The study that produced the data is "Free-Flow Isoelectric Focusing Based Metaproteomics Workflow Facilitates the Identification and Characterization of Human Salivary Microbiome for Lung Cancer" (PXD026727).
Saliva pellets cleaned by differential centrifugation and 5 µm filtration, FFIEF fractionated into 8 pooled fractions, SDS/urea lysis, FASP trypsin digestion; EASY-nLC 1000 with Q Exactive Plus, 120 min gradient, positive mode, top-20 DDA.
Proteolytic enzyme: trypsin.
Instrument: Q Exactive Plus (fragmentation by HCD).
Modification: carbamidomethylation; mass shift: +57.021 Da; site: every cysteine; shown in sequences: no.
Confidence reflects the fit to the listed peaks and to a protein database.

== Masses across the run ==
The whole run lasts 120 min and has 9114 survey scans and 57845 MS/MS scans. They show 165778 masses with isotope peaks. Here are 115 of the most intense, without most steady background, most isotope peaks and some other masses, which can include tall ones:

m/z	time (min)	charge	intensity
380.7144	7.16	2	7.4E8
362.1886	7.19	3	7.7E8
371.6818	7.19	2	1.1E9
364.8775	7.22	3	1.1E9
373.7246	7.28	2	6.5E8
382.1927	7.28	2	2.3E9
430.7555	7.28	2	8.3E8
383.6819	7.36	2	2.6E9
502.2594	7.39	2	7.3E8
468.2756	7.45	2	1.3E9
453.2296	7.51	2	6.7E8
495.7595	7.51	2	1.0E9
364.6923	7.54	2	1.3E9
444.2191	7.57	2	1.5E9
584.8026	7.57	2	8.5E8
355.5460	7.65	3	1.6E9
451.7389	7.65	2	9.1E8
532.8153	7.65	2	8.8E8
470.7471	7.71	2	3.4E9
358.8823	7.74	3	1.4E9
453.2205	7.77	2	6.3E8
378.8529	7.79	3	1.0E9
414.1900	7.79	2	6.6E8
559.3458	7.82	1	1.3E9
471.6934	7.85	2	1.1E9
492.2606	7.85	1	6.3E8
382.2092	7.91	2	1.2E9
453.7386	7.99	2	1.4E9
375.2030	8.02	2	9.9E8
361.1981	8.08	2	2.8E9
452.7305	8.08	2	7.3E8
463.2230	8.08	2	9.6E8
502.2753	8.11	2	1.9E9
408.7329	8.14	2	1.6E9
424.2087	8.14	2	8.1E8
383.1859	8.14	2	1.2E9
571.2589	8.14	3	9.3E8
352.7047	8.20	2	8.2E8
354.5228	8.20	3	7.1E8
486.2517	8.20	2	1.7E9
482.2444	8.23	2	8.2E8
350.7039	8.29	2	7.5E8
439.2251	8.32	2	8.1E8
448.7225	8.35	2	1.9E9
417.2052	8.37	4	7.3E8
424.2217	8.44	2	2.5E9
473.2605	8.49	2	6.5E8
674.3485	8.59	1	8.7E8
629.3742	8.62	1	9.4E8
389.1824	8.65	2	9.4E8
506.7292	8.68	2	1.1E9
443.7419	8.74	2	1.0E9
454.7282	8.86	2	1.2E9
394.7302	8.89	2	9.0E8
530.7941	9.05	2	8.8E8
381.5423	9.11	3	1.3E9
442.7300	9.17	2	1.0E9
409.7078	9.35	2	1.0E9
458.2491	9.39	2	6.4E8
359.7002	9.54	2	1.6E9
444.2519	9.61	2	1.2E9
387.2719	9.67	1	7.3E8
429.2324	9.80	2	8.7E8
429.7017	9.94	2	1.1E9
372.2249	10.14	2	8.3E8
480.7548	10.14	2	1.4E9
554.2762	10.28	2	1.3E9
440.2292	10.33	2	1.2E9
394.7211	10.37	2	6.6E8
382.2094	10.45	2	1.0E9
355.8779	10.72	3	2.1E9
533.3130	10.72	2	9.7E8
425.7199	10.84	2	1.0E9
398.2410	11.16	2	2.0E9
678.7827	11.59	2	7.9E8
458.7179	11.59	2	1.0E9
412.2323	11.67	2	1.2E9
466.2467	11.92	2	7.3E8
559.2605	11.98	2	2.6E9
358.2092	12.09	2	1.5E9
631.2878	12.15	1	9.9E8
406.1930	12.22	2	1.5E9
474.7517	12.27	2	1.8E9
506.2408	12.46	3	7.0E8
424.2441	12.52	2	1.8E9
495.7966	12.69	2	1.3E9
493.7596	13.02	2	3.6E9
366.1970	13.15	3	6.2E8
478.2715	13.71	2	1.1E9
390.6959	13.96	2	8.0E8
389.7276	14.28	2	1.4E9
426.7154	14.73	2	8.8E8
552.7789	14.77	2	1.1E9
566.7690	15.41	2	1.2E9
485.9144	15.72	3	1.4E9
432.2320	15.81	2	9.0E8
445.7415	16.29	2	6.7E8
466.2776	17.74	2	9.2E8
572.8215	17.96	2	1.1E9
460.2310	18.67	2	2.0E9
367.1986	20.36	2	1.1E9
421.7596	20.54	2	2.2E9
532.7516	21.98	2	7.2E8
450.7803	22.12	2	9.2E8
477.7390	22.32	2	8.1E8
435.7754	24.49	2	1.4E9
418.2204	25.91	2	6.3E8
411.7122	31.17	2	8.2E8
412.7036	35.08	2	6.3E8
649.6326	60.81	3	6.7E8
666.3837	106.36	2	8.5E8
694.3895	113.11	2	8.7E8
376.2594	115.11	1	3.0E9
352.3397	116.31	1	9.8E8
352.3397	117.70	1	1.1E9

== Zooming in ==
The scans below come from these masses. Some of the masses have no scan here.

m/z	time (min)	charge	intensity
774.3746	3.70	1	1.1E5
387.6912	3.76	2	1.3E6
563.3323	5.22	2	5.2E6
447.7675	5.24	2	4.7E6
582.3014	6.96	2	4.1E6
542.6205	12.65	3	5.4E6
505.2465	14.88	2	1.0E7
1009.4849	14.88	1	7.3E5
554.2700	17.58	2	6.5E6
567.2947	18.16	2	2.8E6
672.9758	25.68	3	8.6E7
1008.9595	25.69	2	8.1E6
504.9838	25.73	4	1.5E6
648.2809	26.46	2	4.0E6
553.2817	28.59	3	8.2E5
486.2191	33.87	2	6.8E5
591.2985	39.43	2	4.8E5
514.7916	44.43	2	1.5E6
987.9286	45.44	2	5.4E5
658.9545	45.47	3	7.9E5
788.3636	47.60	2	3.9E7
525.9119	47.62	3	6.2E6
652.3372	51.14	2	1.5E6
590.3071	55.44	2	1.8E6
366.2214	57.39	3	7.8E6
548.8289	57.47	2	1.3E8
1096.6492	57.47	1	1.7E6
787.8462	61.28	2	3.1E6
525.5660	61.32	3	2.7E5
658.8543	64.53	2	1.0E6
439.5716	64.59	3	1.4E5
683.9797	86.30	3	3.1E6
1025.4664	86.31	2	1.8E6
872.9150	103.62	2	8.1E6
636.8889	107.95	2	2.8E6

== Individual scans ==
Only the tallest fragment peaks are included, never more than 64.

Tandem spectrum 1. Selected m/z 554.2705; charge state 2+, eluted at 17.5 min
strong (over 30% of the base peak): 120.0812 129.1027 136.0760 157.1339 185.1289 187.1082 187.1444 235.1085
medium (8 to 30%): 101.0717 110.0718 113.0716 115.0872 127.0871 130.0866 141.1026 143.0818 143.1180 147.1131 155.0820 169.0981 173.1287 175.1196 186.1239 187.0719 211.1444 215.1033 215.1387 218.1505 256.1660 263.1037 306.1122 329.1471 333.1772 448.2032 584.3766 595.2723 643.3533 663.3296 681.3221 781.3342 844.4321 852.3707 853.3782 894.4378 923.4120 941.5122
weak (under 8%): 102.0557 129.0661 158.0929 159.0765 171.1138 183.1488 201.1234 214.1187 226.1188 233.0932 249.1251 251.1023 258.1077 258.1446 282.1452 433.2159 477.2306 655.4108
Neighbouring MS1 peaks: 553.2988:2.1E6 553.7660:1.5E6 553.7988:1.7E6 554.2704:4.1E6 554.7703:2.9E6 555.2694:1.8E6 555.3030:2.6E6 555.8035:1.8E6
Assigned peaks: 102.0557 imm. E | 120.0812 imm. F | 129.1027 y1-18 | 130.0866 y1-17 | 147.1131 y1 | 157.1339 a2 | 185.1289 b2 | 201.1234 y2-17 | 218.1505 y2 | 256.1660 b3 | 258.1077 internal AGE | 329.1471 internal AAGE | 333.1772 y3 | 448.2032 y4 | 595.2723 y5 | 781.3342 y7 | 852.3707 y8 | 853.3782 y8 iso1 | 923.4120 y9
Assignment: ALAAGEFDDAK
How sure: secure

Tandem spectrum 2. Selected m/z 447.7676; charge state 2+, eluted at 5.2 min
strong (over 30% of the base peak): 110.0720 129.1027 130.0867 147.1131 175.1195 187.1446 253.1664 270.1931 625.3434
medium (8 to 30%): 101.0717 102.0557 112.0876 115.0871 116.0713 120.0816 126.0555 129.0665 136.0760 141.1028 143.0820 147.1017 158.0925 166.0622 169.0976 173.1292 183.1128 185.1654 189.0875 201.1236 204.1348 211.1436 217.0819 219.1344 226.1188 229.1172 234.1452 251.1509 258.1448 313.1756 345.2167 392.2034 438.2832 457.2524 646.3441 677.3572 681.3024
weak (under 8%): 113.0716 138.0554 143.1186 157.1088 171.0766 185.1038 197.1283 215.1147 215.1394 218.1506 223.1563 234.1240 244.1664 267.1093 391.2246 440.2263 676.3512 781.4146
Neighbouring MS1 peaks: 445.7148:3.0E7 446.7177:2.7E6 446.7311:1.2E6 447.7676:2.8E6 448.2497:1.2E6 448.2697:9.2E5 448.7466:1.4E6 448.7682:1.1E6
Assigned peaks: 112.0876 imm. R-17 | 157.1088 y1-18 | 158.0925 y1-17 | 175.1195 y1 | 215.1147 y2-17 | 226.1188 internal PAG | 253.1664 b2-17 | 270.1931 b2 | 313.1756 y7^2 | 438.2832 b4 | 440.2263 y5-17 | 457.2524 y5 | 625.3434 y7
Assignment: RLPAGAPGR
How sure: probable

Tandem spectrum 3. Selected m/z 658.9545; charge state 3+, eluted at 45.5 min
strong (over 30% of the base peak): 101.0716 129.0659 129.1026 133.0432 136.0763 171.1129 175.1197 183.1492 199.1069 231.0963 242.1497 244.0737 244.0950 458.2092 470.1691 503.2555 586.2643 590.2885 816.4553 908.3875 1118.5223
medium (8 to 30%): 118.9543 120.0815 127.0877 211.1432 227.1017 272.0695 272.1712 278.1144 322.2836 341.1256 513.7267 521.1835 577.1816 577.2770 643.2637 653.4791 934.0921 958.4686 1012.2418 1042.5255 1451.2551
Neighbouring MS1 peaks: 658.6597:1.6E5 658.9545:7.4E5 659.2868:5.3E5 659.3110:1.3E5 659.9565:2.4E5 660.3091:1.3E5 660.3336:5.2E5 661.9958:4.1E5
Assigned peaks: 101.0716 imm. Q | 133.0432 imm. C(cam) | 175.1197 y1 | 244.0737 a2 | 272.0695 b2 | 272.1712 y2 | 341.1256 a3 | 458.2092 internal PTCV | 470.1691 b4 | 503.2555 y5 | 586.2643 internal PTCVQ | 590.2885 y6 | 908.3875 y9 | 1118.5223 y11
Assignment: (pyro)-QCPTCVQPLGTCSSGSPR
How sure: probable

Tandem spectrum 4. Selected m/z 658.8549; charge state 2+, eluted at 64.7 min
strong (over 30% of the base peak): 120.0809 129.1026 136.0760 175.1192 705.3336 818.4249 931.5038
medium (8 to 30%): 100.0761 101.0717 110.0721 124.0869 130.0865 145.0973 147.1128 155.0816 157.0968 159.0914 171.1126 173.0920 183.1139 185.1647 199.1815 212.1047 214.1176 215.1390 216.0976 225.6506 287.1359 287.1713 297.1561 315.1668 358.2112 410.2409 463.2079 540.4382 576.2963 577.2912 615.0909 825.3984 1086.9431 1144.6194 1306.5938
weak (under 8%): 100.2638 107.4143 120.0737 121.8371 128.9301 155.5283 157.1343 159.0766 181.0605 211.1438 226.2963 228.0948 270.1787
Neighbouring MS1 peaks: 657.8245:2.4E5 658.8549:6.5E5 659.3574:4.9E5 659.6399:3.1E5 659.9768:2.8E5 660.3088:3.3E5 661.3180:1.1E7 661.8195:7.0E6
Assigned peaks: 101.0717 imm. Q | 145.0973 a2 | 155.0816 b2-18 | 173.0920 b2 | 175.1192 y1 | 212.1047 b3-18 | 214.1176 internal GGV | 216.0976 internal TGG | 270.1787 internal GVL | 287.1359 b4 | 315.1668 internal TGGV | 463.2079 y3 | 576.2963 y4 | 577.2912 y4 iso1 | 705.3336 y5 | 818.4249 y6 | 931.5038 y7 | 1144.6194 y10
Assignment: ATGGVLLELCQR
How sure: secure

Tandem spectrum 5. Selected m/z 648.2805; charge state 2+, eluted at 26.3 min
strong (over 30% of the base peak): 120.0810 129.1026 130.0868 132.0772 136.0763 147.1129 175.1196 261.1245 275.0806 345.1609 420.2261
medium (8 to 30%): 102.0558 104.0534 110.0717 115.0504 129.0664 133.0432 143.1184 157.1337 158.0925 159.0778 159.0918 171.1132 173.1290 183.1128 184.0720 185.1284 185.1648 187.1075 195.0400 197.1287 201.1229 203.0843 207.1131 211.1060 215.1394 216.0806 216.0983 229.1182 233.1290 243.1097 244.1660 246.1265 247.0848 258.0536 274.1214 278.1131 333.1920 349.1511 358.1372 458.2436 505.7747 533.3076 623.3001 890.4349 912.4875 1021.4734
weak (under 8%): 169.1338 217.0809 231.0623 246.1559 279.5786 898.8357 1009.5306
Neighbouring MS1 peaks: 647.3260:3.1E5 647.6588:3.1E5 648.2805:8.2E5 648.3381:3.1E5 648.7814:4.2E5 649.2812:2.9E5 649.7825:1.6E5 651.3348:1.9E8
Assigned peaks: 104.0534 imm. M | 129.1026 y1-18 | 130.0868 y1-17 | 133.0432 imm. C(cam) | 147.1129 y1 | 159.0918 imm. W | 247.0848 a2 | 258.0536 b2-17 | 275.0806 b2 | 333.1920 y2 | 358.1372 internal NQD | 420.2261 y3 | 533.3076 y4 | 890.4349 y7 | 1021.4734 y8
Assignment: NCMNQDLSWK
How sure: secure

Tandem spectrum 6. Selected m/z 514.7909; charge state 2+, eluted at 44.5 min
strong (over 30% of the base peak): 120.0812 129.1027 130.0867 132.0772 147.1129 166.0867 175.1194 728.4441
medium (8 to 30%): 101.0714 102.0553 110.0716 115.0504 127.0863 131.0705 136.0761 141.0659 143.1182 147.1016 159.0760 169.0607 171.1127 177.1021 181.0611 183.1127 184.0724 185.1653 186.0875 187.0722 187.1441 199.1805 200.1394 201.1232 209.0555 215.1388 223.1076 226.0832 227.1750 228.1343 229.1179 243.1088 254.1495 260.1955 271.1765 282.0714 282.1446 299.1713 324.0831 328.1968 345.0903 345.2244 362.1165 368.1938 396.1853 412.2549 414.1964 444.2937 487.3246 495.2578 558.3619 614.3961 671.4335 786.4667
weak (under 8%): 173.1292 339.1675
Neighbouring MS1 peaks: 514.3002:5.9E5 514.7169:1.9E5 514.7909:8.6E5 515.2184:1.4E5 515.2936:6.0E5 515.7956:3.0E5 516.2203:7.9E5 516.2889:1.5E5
Assigned peaks: 101.0714 imm. Q | 129.1027 y1-18 | 130.0867 y1-17 | 147.1129 y1 | 226.0832 b2-17 | 243.1088 b2 | 260.1955 y2 | 487.3246 y4 | 558.3619 y5 | 786.4667 y7
Assignment: NQDLANLIK
How sure: secure

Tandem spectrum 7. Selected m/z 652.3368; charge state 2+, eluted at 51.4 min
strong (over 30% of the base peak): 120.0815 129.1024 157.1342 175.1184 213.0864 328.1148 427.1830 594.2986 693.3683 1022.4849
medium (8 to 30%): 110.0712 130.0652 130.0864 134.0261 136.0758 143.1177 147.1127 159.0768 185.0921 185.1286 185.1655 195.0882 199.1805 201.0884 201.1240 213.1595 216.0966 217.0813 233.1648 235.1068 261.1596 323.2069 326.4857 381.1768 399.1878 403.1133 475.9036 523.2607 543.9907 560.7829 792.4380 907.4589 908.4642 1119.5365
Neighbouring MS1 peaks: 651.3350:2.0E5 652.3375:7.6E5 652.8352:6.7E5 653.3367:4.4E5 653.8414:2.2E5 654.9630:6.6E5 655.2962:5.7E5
Assigned peaks: 136.0758 imm. Y | 157.1342 a2 | 175.1184 y1 | 185.1286 b2 | 328.1148 internal PDD | 427.1830 internal PDDV | 523.2607 y4 | 594.2986 y5 | 693.3683 y6 | 792.4380 y7 | 907.4589 y8 | 908.4642 y8 iso1 | 1022.4849 y9 | 1119.5365 y10
Assignment: ALPDDVVANAYR
How sure: secure

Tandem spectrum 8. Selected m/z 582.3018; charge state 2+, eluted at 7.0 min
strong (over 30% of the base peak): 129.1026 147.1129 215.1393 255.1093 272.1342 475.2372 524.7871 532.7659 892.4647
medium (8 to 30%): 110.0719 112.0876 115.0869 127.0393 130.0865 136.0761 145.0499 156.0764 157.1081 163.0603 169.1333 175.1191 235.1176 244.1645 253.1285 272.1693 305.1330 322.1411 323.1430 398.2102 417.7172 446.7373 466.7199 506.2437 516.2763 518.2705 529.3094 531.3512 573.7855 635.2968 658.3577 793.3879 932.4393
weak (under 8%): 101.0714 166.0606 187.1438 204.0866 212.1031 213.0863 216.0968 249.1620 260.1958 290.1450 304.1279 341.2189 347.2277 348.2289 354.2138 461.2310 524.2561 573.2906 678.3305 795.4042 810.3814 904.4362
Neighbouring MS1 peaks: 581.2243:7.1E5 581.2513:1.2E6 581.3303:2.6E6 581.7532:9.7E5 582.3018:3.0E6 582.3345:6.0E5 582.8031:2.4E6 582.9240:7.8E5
Assigned peaks: 110.0719 imm. H | 112.0876 imm. R-17 | 215.1393 y2 | 235.1176 internal PH | 255.1093 b2-17 | 272.1342 b2 | 354.2138 y3-17 | 398.2102 y7^2 | 446.7373 y8^2 | 466.7199 b8-17^2 | 475.2372 b8^2 | 506.2437 b4 | 516.2763 y9-17^2 | 524.7871 y9^2 | 529.3094 y5 | 573.2906 parent-18^2 | 573.7855 parent-17^2 | 635.2968 b5 | 658.3577 y6 | 678.3305 internal PHEGTR | 795.4042 y7 | 892.4647 y8 | 932.4393 b8-17
Assignment: DRPHEGTRPV
How sure: secure

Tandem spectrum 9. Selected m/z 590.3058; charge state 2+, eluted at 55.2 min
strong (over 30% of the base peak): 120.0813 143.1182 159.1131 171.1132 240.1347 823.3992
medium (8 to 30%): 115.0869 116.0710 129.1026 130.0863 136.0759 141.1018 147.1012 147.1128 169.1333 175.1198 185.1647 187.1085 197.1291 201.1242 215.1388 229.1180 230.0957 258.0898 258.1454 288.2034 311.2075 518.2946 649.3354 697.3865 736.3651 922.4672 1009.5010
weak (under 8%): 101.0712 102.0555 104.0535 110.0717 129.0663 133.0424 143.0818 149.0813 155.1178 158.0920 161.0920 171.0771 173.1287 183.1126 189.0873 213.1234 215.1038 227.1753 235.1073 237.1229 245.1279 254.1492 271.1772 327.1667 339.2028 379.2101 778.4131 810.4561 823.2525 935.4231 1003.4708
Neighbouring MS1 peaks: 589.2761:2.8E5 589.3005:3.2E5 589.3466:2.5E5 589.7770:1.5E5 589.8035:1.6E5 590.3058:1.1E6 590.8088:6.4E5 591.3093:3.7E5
Assigned peaks: 102.0555 imm. E | 104.0535 imm. M | 143.1182 a2 | 158.0920 y1-17 | 159.1131 internal SV-28 | 171.1132 b2 | 173.1287 internal IS-28 | 175.1198 y1 | 183.1126 internal IS-18 | 187.1085 internal SV | 201.1242 internal IS | 240.1347 b3-18 | 258.1454 b3 | 271.1772 y2-17 | 288.2034 y2 | 339.2028 b4-18 | 518.2946 y4 | 649.3354 y5 | 736.3651 y6 | 823.3992 y7 | 922.4672 y8 | 1009.5010 y9
Assignment: GISVSSMTELR
How sure: secure

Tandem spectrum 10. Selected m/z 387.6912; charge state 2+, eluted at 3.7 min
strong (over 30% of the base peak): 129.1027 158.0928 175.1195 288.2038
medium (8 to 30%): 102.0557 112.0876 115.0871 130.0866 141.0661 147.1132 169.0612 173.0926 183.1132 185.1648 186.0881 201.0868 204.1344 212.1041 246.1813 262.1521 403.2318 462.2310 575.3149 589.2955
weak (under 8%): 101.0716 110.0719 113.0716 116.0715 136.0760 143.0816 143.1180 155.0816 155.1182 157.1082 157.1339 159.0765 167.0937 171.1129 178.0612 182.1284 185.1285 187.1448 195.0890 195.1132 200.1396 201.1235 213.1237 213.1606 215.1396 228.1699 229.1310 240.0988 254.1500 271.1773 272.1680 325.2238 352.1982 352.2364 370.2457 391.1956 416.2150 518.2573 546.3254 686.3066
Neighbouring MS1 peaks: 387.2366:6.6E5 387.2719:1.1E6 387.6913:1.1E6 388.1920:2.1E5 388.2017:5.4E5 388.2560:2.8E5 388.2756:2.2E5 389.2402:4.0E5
Assigned peaks: 112.0876 imm. R-17 | 157.1082 y1-18 | 158.0928 a2 | 169.0612 b2-17 | 175.1195 y1 | 186.0881 b2 | 229.1310 a3 | 240.0988 b3-17 | 271.1773 y2-17 | 288.2038 y2 | 403.2318 y3 | 518.2573 y4 | 589.2955 y5 | 686.3066 y6-17
Assignment: ANADDLR
How sure: secure

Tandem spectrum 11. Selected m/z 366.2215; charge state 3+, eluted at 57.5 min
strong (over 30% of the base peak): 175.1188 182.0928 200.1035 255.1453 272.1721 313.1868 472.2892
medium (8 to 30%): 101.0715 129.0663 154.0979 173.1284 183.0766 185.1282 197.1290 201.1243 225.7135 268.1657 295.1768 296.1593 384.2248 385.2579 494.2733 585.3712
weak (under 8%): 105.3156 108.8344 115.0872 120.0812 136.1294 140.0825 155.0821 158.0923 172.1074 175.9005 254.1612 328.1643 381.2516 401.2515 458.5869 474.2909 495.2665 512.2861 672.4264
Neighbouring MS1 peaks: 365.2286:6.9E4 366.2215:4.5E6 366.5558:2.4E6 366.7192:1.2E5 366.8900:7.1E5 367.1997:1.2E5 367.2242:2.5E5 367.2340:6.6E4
Assigned peaks: 101.0715 a1 | 158.0923 y1-17 | 172.1074 a2 | 173.1284 internal IS-28 | 175.1188 y1 | 182.0928 b2-18 | 183.0766 b2-17 | 185.1282 internal AL | 200.1035 b2 | 201.1243 internal IS | 254.1612 y2-18 | 255.1453 y2-17 | 272.1721 y2 | 295.1768 b3-18 | 296.1593 b3-17 | 313.1868 b3 | 384.2248 b4 | 385.2579 y3 | 472.2892 y4 | 494.2733 b5-18 | 512.2861 b5 | 585.3712 y5
Assignment: QALAQISLPR
How sure: secure

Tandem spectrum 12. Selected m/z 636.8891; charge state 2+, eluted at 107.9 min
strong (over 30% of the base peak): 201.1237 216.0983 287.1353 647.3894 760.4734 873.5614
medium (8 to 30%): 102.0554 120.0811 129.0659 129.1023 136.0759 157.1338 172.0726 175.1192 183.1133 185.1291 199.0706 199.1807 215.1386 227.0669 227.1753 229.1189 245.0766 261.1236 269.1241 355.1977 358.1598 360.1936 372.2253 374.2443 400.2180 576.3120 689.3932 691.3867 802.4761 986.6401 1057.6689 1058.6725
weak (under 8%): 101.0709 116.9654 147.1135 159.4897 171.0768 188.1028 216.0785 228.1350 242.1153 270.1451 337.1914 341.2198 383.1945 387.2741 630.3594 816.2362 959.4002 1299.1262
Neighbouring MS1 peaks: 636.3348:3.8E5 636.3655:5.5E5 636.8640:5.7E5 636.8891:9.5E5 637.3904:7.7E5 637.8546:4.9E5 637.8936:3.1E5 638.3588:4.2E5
Assigned peaks: 136.0759 imm. Y | 157.1338 internal AI-28 | 175.1192 y1 | 185.1291 internal AI | 188.1028 a2 | 199.0706 b2-17 | 199.1807 internal IL-28 | 216.0983 b2 | 227.1753 internal IL | 261.1236 internal PY | 269.1241 b3-18 | 287.1353 b3 | 360.1936 internal PYV | 372.2253 y6-17^2 | 383.1945 b4-17 | 387.2741 y3 | 400.2180 b4 | 630.3594 y5-17 | 647.3894 y5 | 760.4734 y6 | 873.5614 y7 | 986.6401 y8 | 1057.6689 y9 | 1058.6725 y9 iso1
Assignment: TNAILLPYVIR
How sure: secure

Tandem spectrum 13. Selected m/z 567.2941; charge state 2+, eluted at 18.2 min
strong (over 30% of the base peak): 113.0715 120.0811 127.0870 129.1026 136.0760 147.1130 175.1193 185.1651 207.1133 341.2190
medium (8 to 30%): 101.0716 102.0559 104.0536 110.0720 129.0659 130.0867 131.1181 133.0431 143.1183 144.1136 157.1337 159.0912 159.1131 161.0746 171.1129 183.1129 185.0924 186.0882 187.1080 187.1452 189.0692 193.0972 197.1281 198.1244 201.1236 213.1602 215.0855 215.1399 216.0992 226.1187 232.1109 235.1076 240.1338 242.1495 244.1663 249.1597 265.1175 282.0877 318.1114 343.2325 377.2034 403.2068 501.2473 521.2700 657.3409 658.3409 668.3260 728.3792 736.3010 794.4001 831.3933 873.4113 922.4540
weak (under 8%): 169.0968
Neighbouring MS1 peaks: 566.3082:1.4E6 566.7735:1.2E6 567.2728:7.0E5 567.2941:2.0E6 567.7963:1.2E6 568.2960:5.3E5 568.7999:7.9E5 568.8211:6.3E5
Assigned peaks: no ion series assigned
Assignment: none found

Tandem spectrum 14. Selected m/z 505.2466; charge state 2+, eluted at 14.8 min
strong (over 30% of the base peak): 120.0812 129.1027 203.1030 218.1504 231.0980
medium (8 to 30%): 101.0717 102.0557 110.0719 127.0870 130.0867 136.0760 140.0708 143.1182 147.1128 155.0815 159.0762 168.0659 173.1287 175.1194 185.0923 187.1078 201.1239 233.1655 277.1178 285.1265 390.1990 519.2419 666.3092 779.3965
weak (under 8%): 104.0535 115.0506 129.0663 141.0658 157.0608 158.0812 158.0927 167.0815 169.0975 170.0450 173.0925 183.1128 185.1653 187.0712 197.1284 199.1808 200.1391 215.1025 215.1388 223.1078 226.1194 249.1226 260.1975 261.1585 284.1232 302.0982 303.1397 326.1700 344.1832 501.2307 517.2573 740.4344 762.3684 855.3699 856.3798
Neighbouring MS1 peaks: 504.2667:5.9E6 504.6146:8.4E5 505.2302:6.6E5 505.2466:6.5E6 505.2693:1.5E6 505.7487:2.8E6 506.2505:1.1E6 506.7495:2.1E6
Assigned peaks: 102.0557 imm. E | 120.0812 imm. F | 129.1027 y1-18 | 130.0867 y1-17 | 147.1128 y1 | 159.0762 internal EG-28 | 187.0712 internal EG | 200.1391 y2-18 | 201.1239 y2-17 | 203.1030 a2 | 218.1504 y2 | 231.0980 b2 | 233.1655 internal LF-28 | 249.1226 internal FE-28 | 261.1585 internal LF | 277.1178 internal FE | 302.0982 internal EGD | 326.1700 b3-18 | 344.1832 b3 | 390.1990 y4 | 501.2307 y5-18 | 519.2419 y5 | 666.3092 y6 | 762.3684 y7-17 | 779.3965 y7
Assignment: TELFEGDAK
How sure: secure

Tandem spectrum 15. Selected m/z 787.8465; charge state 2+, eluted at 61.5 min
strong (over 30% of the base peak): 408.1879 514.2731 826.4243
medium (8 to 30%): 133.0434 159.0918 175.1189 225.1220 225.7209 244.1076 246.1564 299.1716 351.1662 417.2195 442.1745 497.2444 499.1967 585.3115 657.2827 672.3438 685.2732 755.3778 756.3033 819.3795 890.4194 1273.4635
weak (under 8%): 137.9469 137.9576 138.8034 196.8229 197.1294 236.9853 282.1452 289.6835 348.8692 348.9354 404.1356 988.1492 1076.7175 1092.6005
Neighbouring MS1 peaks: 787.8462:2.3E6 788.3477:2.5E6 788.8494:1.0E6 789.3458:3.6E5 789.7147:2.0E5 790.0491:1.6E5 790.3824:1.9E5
Assigned peaks: 133.0434 imm. C(cam) | 159.0918 imm. W | 175.1189 y1 | 197.1294 a2 | 225.1220 b2 | 244.1076 internal GW | 246.1564 y2 | 282.1452 b3 | 404.1356 internal CGW | 417.2195 y4 | 442.1745 b4 | 497.2444 y5-17 | 499.1967 b5 | 514.2731 y5 | 585.3115 y6 | 657.2827 a6 | 672.3438 y7 | 685.2732 b6 | 755.3778 y8-64 | 756.3033 b7 | 819.3795 y8 | 826.4243 y9-64 | 890.4194 y9
Assignment: (pyro)-QLGCGWAM(ox)SAPGNAR
How sure: secure

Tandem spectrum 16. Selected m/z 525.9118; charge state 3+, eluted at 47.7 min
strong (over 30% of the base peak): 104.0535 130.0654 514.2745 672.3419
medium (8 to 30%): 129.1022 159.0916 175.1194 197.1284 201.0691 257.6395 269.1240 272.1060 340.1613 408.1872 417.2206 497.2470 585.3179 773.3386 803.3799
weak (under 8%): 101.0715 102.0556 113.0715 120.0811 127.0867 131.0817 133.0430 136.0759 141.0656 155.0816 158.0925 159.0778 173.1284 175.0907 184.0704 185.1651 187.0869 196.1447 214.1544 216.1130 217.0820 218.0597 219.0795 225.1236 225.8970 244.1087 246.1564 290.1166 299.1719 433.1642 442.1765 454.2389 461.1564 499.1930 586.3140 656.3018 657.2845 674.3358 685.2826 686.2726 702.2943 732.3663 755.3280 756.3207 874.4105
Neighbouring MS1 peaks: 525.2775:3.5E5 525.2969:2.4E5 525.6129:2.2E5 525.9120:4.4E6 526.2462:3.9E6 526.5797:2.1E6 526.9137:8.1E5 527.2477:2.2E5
Relative to scan 15, the neutral mass is about 1.04 Da heavier. Shared peaks include that scan's y1, y2, y4, y5, y6 and y7.
Assigned peaks: 101.0715 a1 | 104.0535 imm. M | 127.0867 internal PG-28 | 131.0817 internal SA-28 | 133.0430 imm. C(cam) | 141.0656 internal SA-18 | 155.0816 internal PG | 158.0925 y1-17 | 159.0778 internal SA | 159.0916 imm. W | 175.1194 y1 | 201.0691 internal MS-18 | 214.1544 a2 | 216.1130 internal GW-28 | 218.0597 internal GC | 219.0795 internal MS | 225.1236 b2-17 | 244.1087 internal GW | 246.1564 y2 | 257.6395 y5^2 | 269.1240 internal PGN | 272.1060 internal AMS-18 | 290.1166 internal AMS | 299.1719 b3 | 340.1613 internal APGN | 417.2206 y4 | 442.1765 b4-17 | 461.1564 internal GCGW | 497.2470 y5-17 | 499.1930 b5-17 | 514.2745 y5 | 585.3179 y6 | 586.3140 y6 iso1 | 672.3419 y7 | 685.2826 b6-17 | 702.2943 b6 | 755.3280 b7-18 | 756.3207 b7-17 | 773.3386 b7 | 803.3799 y8 | 874.4105 y9
Assignment: QLGCGWAMSAPGNAR
How sure: secure

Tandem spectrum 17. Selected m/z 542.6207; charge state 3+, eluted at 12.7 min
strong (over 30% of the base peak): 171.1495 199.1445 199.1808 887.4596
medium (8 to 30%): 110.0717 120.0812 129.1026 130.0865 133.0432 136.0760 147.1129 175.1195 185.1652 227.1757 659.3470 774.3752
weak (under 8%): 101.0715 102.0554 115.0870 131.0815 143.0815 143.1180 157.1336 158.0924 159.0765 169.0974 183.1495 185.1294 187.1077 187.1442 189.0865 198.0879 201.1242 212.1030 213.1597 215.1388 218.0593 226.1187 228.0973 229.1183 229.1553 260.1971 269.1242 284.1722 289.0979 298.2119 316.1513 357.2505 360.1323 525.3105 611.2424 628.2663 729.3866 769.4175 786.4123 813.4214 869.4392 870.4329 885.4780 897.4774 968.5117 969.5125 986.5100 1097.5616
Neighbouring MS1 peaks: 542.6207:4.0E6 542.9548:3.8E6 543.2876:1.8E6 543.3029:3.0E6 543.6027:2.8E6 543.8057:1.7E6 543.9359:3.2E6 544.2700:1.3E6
Assigned peaks: 101.0715 imm. Q | 110.0717 imm. H | 129.1026 y1-18 | 130.0865 y1-17 | 133.0432 imm. C(cam) | 147.1129 y1 | 199.1808 a2 | 227.1757 b2 | 260.1971 y2 | 298.2119 b3 | 525.3105 y4 | 813.4214 b9 | 969.5125 y9 | 1097.5616 y11
Assignment: ILAACGAGVNSSHQIK
How sure: secure

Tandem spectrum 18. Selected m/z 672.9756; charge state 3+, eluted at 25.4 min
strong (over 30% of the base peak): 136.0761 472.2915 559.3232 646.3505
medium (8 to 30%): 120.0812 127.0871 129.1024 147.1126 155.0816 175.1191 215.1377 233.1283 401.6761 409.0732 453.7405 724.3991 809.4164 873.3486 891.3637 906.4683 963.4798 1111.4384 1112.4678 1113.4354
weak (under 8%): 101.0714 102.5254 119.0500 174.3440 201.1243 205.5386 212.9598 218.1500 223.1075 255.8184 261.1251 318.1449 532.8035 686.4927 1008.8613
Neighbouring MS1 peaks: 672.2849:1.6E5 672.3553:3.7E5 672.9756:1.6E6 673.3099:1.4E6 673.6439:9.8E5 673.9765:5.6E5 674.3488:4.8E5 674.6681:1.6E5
Assigned peaks: 127.0871 internal GP-28 | 136.0761 imm. Y | 155.0816 internal GP | 175.1191 y1 | 201.1243 internal SL | 233.1283 internal PY-28 | 261.1251 internal PY | 318.1449 internal YGP | 453.7405 y8^2 | 472.2915 y4 | 559.3232 y5 | 646.3505 y6 | 809.4164 y7 | 873.3486 b8-18 | 891.3637 b8 | 906.4683 y8 | 963.4798 y9 | 1111.4384 b10
Assignment: SGCVRDDTYGPYSSPSLR
How sure: probable

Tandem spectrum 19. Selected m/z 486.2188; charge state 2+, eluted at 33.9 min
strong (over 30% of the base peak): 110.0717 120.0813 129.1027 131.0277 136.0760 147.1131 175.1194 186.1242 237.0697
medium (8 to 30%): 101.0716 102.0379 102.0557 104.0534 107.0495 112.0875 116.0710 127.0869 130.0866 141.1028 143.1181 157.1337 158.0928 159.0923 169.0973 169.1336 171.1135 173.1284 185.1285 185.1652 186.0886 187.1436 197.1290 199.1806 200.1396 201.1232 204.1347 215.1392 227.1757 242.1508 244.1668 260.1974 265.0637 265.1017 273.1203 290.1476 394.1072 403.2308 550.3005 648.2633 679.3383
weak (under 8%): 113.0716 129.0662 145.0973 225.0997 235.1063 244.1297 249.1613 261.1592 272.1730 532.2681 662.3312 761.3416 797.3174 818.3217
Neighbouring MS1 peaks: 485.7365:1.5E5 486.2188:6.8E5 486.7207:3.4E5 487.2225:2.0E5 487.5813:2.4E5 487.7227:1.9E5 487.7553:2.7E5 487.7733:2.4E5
Assigned peaks: no ion series assigned
Assignment: none found

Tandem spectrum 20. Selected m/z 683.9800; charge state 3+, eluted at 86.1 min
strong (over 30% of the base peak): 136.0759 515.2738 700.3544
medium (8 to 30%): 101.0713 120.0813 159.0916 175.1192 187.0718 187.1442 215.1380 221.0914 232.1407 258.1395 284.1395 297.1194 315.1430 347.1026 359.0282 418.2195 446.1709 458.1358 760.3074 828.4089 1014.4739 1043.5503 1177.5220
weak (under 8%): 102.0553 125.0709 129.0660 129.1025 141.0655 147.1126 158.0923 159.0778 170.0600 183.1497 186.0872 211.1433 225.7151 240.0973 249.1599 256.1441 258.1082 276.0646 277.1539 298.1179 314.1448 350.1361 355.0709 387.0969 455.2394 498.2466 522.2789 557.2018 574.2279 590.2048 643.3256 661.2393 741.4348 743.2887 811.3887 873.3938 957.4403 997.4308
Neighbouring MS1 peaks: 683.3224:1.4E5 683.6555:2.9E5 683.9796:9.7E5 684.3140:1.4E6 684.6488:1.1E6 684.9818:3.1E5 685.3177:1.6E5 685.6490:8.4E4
Assigned peaks: 101.0713 imm. Q | 102.0553 imm. E | 136.0759 imm. Y | 158.0923 y1-17 | 159.0778 internal DA-28 | 159.0916 imm. W | 175.1192 y1 | 186.0872 internal QG | 187.0718 internal DA | 221.0914 internal YG | 232.1407 y2 | 240.0973 internal EQ-18 | 249.1599 internal LY-28 | 256.1441 internal PW-28 | 258.1082 internal EQ | 258.1395 y4^2 | 276.0646 internal CD | 277.1539 internal LY | 284.1395 internal PW | 298.1179 b2-17 | 314.1448 internal QGQ | 315.1430 b2 | 347.1026 internal CDA | 350.1361 internal YGE | 418.2195 y3 | 446.1709 internal CDAV | 498.2466 y4-17 | 515.2738 y4 | 590.2048 b4 | 643.3256 y5 | 661.2393 b5 | 700.3544 y6 | 743.2887 b6-17 | 760.3074 b6 | 811.3887 y7-17 | 828.4089 y7 | 873.3938 b7 | 957.4403 y8 | 1014.4739 y9 | 1177.5220 y10
Assignment: WQCDAVLYGEQGQPWGR
How sure: secure

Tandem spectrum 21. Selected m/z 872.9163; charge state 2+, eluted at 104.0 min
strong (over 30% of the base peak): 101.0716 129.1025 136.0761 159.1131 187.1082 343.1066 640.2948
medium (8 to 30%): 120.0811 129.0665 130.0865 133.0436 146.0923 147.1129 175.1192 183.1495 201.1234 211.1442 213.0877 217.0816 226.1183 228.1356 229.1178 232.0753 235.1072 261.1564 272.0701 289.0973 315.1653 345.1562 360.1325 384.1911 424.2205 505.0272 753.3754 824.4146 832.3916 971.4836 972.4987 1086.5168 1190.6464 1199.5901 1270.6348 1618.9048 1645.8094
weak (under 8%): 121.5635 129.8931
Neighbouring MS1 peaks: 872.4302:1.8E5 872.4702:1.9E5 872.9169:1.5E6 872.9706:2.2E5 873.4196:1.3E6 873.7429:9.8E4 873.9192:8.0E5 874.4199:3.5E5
Assigned peaks: 101.0716 imm. Q | 120.0811 imm. F | 129.1025 y1-18 | 130.0865 y1-17 | 133.0436 imm. C(cam) | 136.0761 imm. Y | 147.1129 y1 | 159.1131 a2 | 187.1082 b2 | 201.1234 internal IS | 217.0816 internal SE | 228.1356 internal VQ | 229.1178 internal LD | 232.0753 internal CA | 261.1564 y2 | 289.0973 internal QC | 315.1653 b3 | 345.1562 internal CAL | 360.1325 internal QCA | 424.2205 y3 | 640.2948 y5 | 753.3754 y6 | 824.4146 y7 | 971.4836 y8 | 972.4987 y8 iso1 | 1086.5168 y9 | 1199.5901 y10 | 1270.6348 y11
Assignment: SVQCALDFAISEYNK
How sure: secure

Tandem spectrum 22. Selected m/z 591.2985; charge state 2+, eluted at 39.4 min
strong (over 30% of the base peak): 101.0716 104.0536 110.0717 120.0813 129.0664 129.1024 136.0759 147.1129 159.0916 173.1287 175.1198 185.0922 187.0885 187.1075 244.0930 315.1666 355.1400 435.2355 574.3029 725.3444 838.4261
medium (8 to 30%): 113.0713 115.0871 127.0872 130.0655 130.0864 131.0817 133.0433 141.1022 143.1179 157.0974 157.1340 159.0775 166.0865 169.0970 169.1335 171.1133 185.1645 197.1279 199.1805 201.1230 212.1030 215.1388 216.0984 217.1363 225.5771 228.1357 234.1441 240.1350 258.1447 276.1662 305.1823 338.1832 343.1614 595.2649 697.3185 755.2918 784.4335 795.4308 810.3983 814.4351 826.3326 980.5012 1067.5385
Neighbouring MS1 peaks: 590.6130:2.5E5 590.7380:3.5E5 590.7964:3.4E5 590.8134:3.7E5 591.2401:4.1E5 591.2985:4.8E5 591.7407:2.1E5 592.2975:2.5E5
Assigned peaks: 101.0716 a2 | 120.0813 imm. F | 129.0664 b2 | 129.1024 y1-18 | 130.0864 y1-17 | 147.1129 y1 | 201.1230 y2-17 | 216.0984 a3 | 244.0930 b3 | 305.1823 y3 | 315.1666 a4 | 343.1614 b4 | 725.3444 y7 | 838.4261 y8
Assignment: AGDVLGTFDSAK isolated at M+1
How sure: secure

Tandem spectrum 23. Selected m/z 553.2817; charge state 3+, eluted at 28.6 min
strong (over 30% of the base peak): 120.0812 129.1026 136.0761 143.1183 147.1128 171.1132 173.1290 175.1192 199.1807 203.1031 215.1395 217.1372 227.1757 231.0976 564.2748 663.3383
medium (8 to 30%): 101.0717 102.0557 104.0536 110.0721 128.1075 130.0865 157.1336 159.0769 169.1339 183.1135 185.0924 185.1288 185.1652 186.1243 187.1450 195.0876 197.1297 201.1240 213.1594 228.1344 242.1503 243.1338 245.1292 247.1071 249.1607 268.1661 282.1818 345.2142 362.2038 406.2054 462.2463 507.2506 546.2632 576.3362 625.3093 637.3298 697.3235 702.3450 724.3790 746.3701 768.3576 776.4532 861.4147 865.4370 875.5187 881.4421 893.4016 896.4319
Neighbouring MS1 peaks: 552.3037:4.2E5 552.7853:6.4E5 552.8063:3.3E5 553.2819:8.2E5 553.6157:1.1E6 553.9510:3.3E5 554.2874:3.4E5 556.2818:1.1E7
Assigned peaks: 110.0721 imm. H | 136.0761 imm. Y | 175.1192 y1 | 195.0876 b2 | 268.1661 internal PVA | 406.2054 y4 | 462.2463 b5 | 507.2506 y5 | 546.2632 y6-18 | 564.2748 y6 | 625.3093 b6 | 663.3383 y7 | 724.3790 b7 | 896.4319 b9
Assignment: GHPVAYVGDVVGTGSSR
How sure: secure

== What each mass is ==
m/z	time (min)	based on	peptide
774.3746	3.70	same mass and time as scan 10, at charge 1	ANADDLR
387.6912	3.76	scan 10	ANADDLR
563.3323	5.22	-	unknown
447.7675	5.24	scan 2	RLPAGAPGR
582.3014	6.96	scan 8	DRPHEGTRPV
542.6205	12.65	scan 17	ILAACGAGVNSSHQIK
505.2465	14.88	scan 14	TELFEGDAK
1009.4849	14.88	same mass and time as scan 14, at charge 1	TELFEGDAK
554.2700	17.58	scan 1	ALAAGEFDDAK
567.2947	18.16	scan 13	unknown
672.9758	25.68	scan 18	SGCVRDDTYGPYSSPSLR
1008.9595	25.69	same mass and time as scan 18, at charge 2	SGCVRDDTYGPYSSPSLR
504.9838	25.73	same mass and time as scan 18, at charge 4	SGCVRDDTYGPYSSPSLR
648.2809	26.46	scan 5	NCMNQDLSWK
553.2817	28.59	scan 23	GHPVAYVGDVVGTGSSR
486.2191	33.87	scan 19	unknown
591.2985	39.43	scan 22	AGDVLGTFDSAK isolated at M+1
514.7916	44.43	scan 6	NQDLANLIK
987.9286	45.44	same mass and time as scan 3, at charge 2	(pyro)-QCPTCVQPLGTCSSGSPR
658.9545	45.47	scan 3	(pyro)-QCPTCVQPLGTCSSGSPR
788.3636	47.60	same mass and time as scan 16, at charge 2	QLGCGWAMSAPGNAR
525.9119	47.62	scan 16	QLGCGWAMSAPGNAR
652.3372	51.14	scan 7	ALPDDVVANAYR
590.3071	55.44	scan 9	GISVSSMTELR
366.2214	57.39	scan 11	QALAQISLPR
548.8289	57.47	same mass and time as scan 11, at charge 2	QALAQISLPR
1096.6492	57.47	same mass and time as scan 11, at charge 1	QALAQISLPR
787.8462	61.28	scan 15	(pyro)-QLGCGWAM(ox)SAPGNAR
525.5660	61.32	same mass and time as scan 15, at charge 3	(pyro)-QLGCGWAM(ox)SAPGNAR
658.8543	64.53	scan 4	ATGGVLLELCQR
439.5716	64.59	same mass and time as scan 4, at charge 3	ATGGVLLELCQR
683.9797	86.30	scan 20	WQCDAVLYGEQGQPWGR
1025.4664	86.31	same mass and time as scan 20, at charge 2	WQCDAVLYGEQGQPWGR
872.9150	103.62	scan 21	SVQCALDFAISEYNK
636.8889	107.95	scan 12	TNAILLPYVIR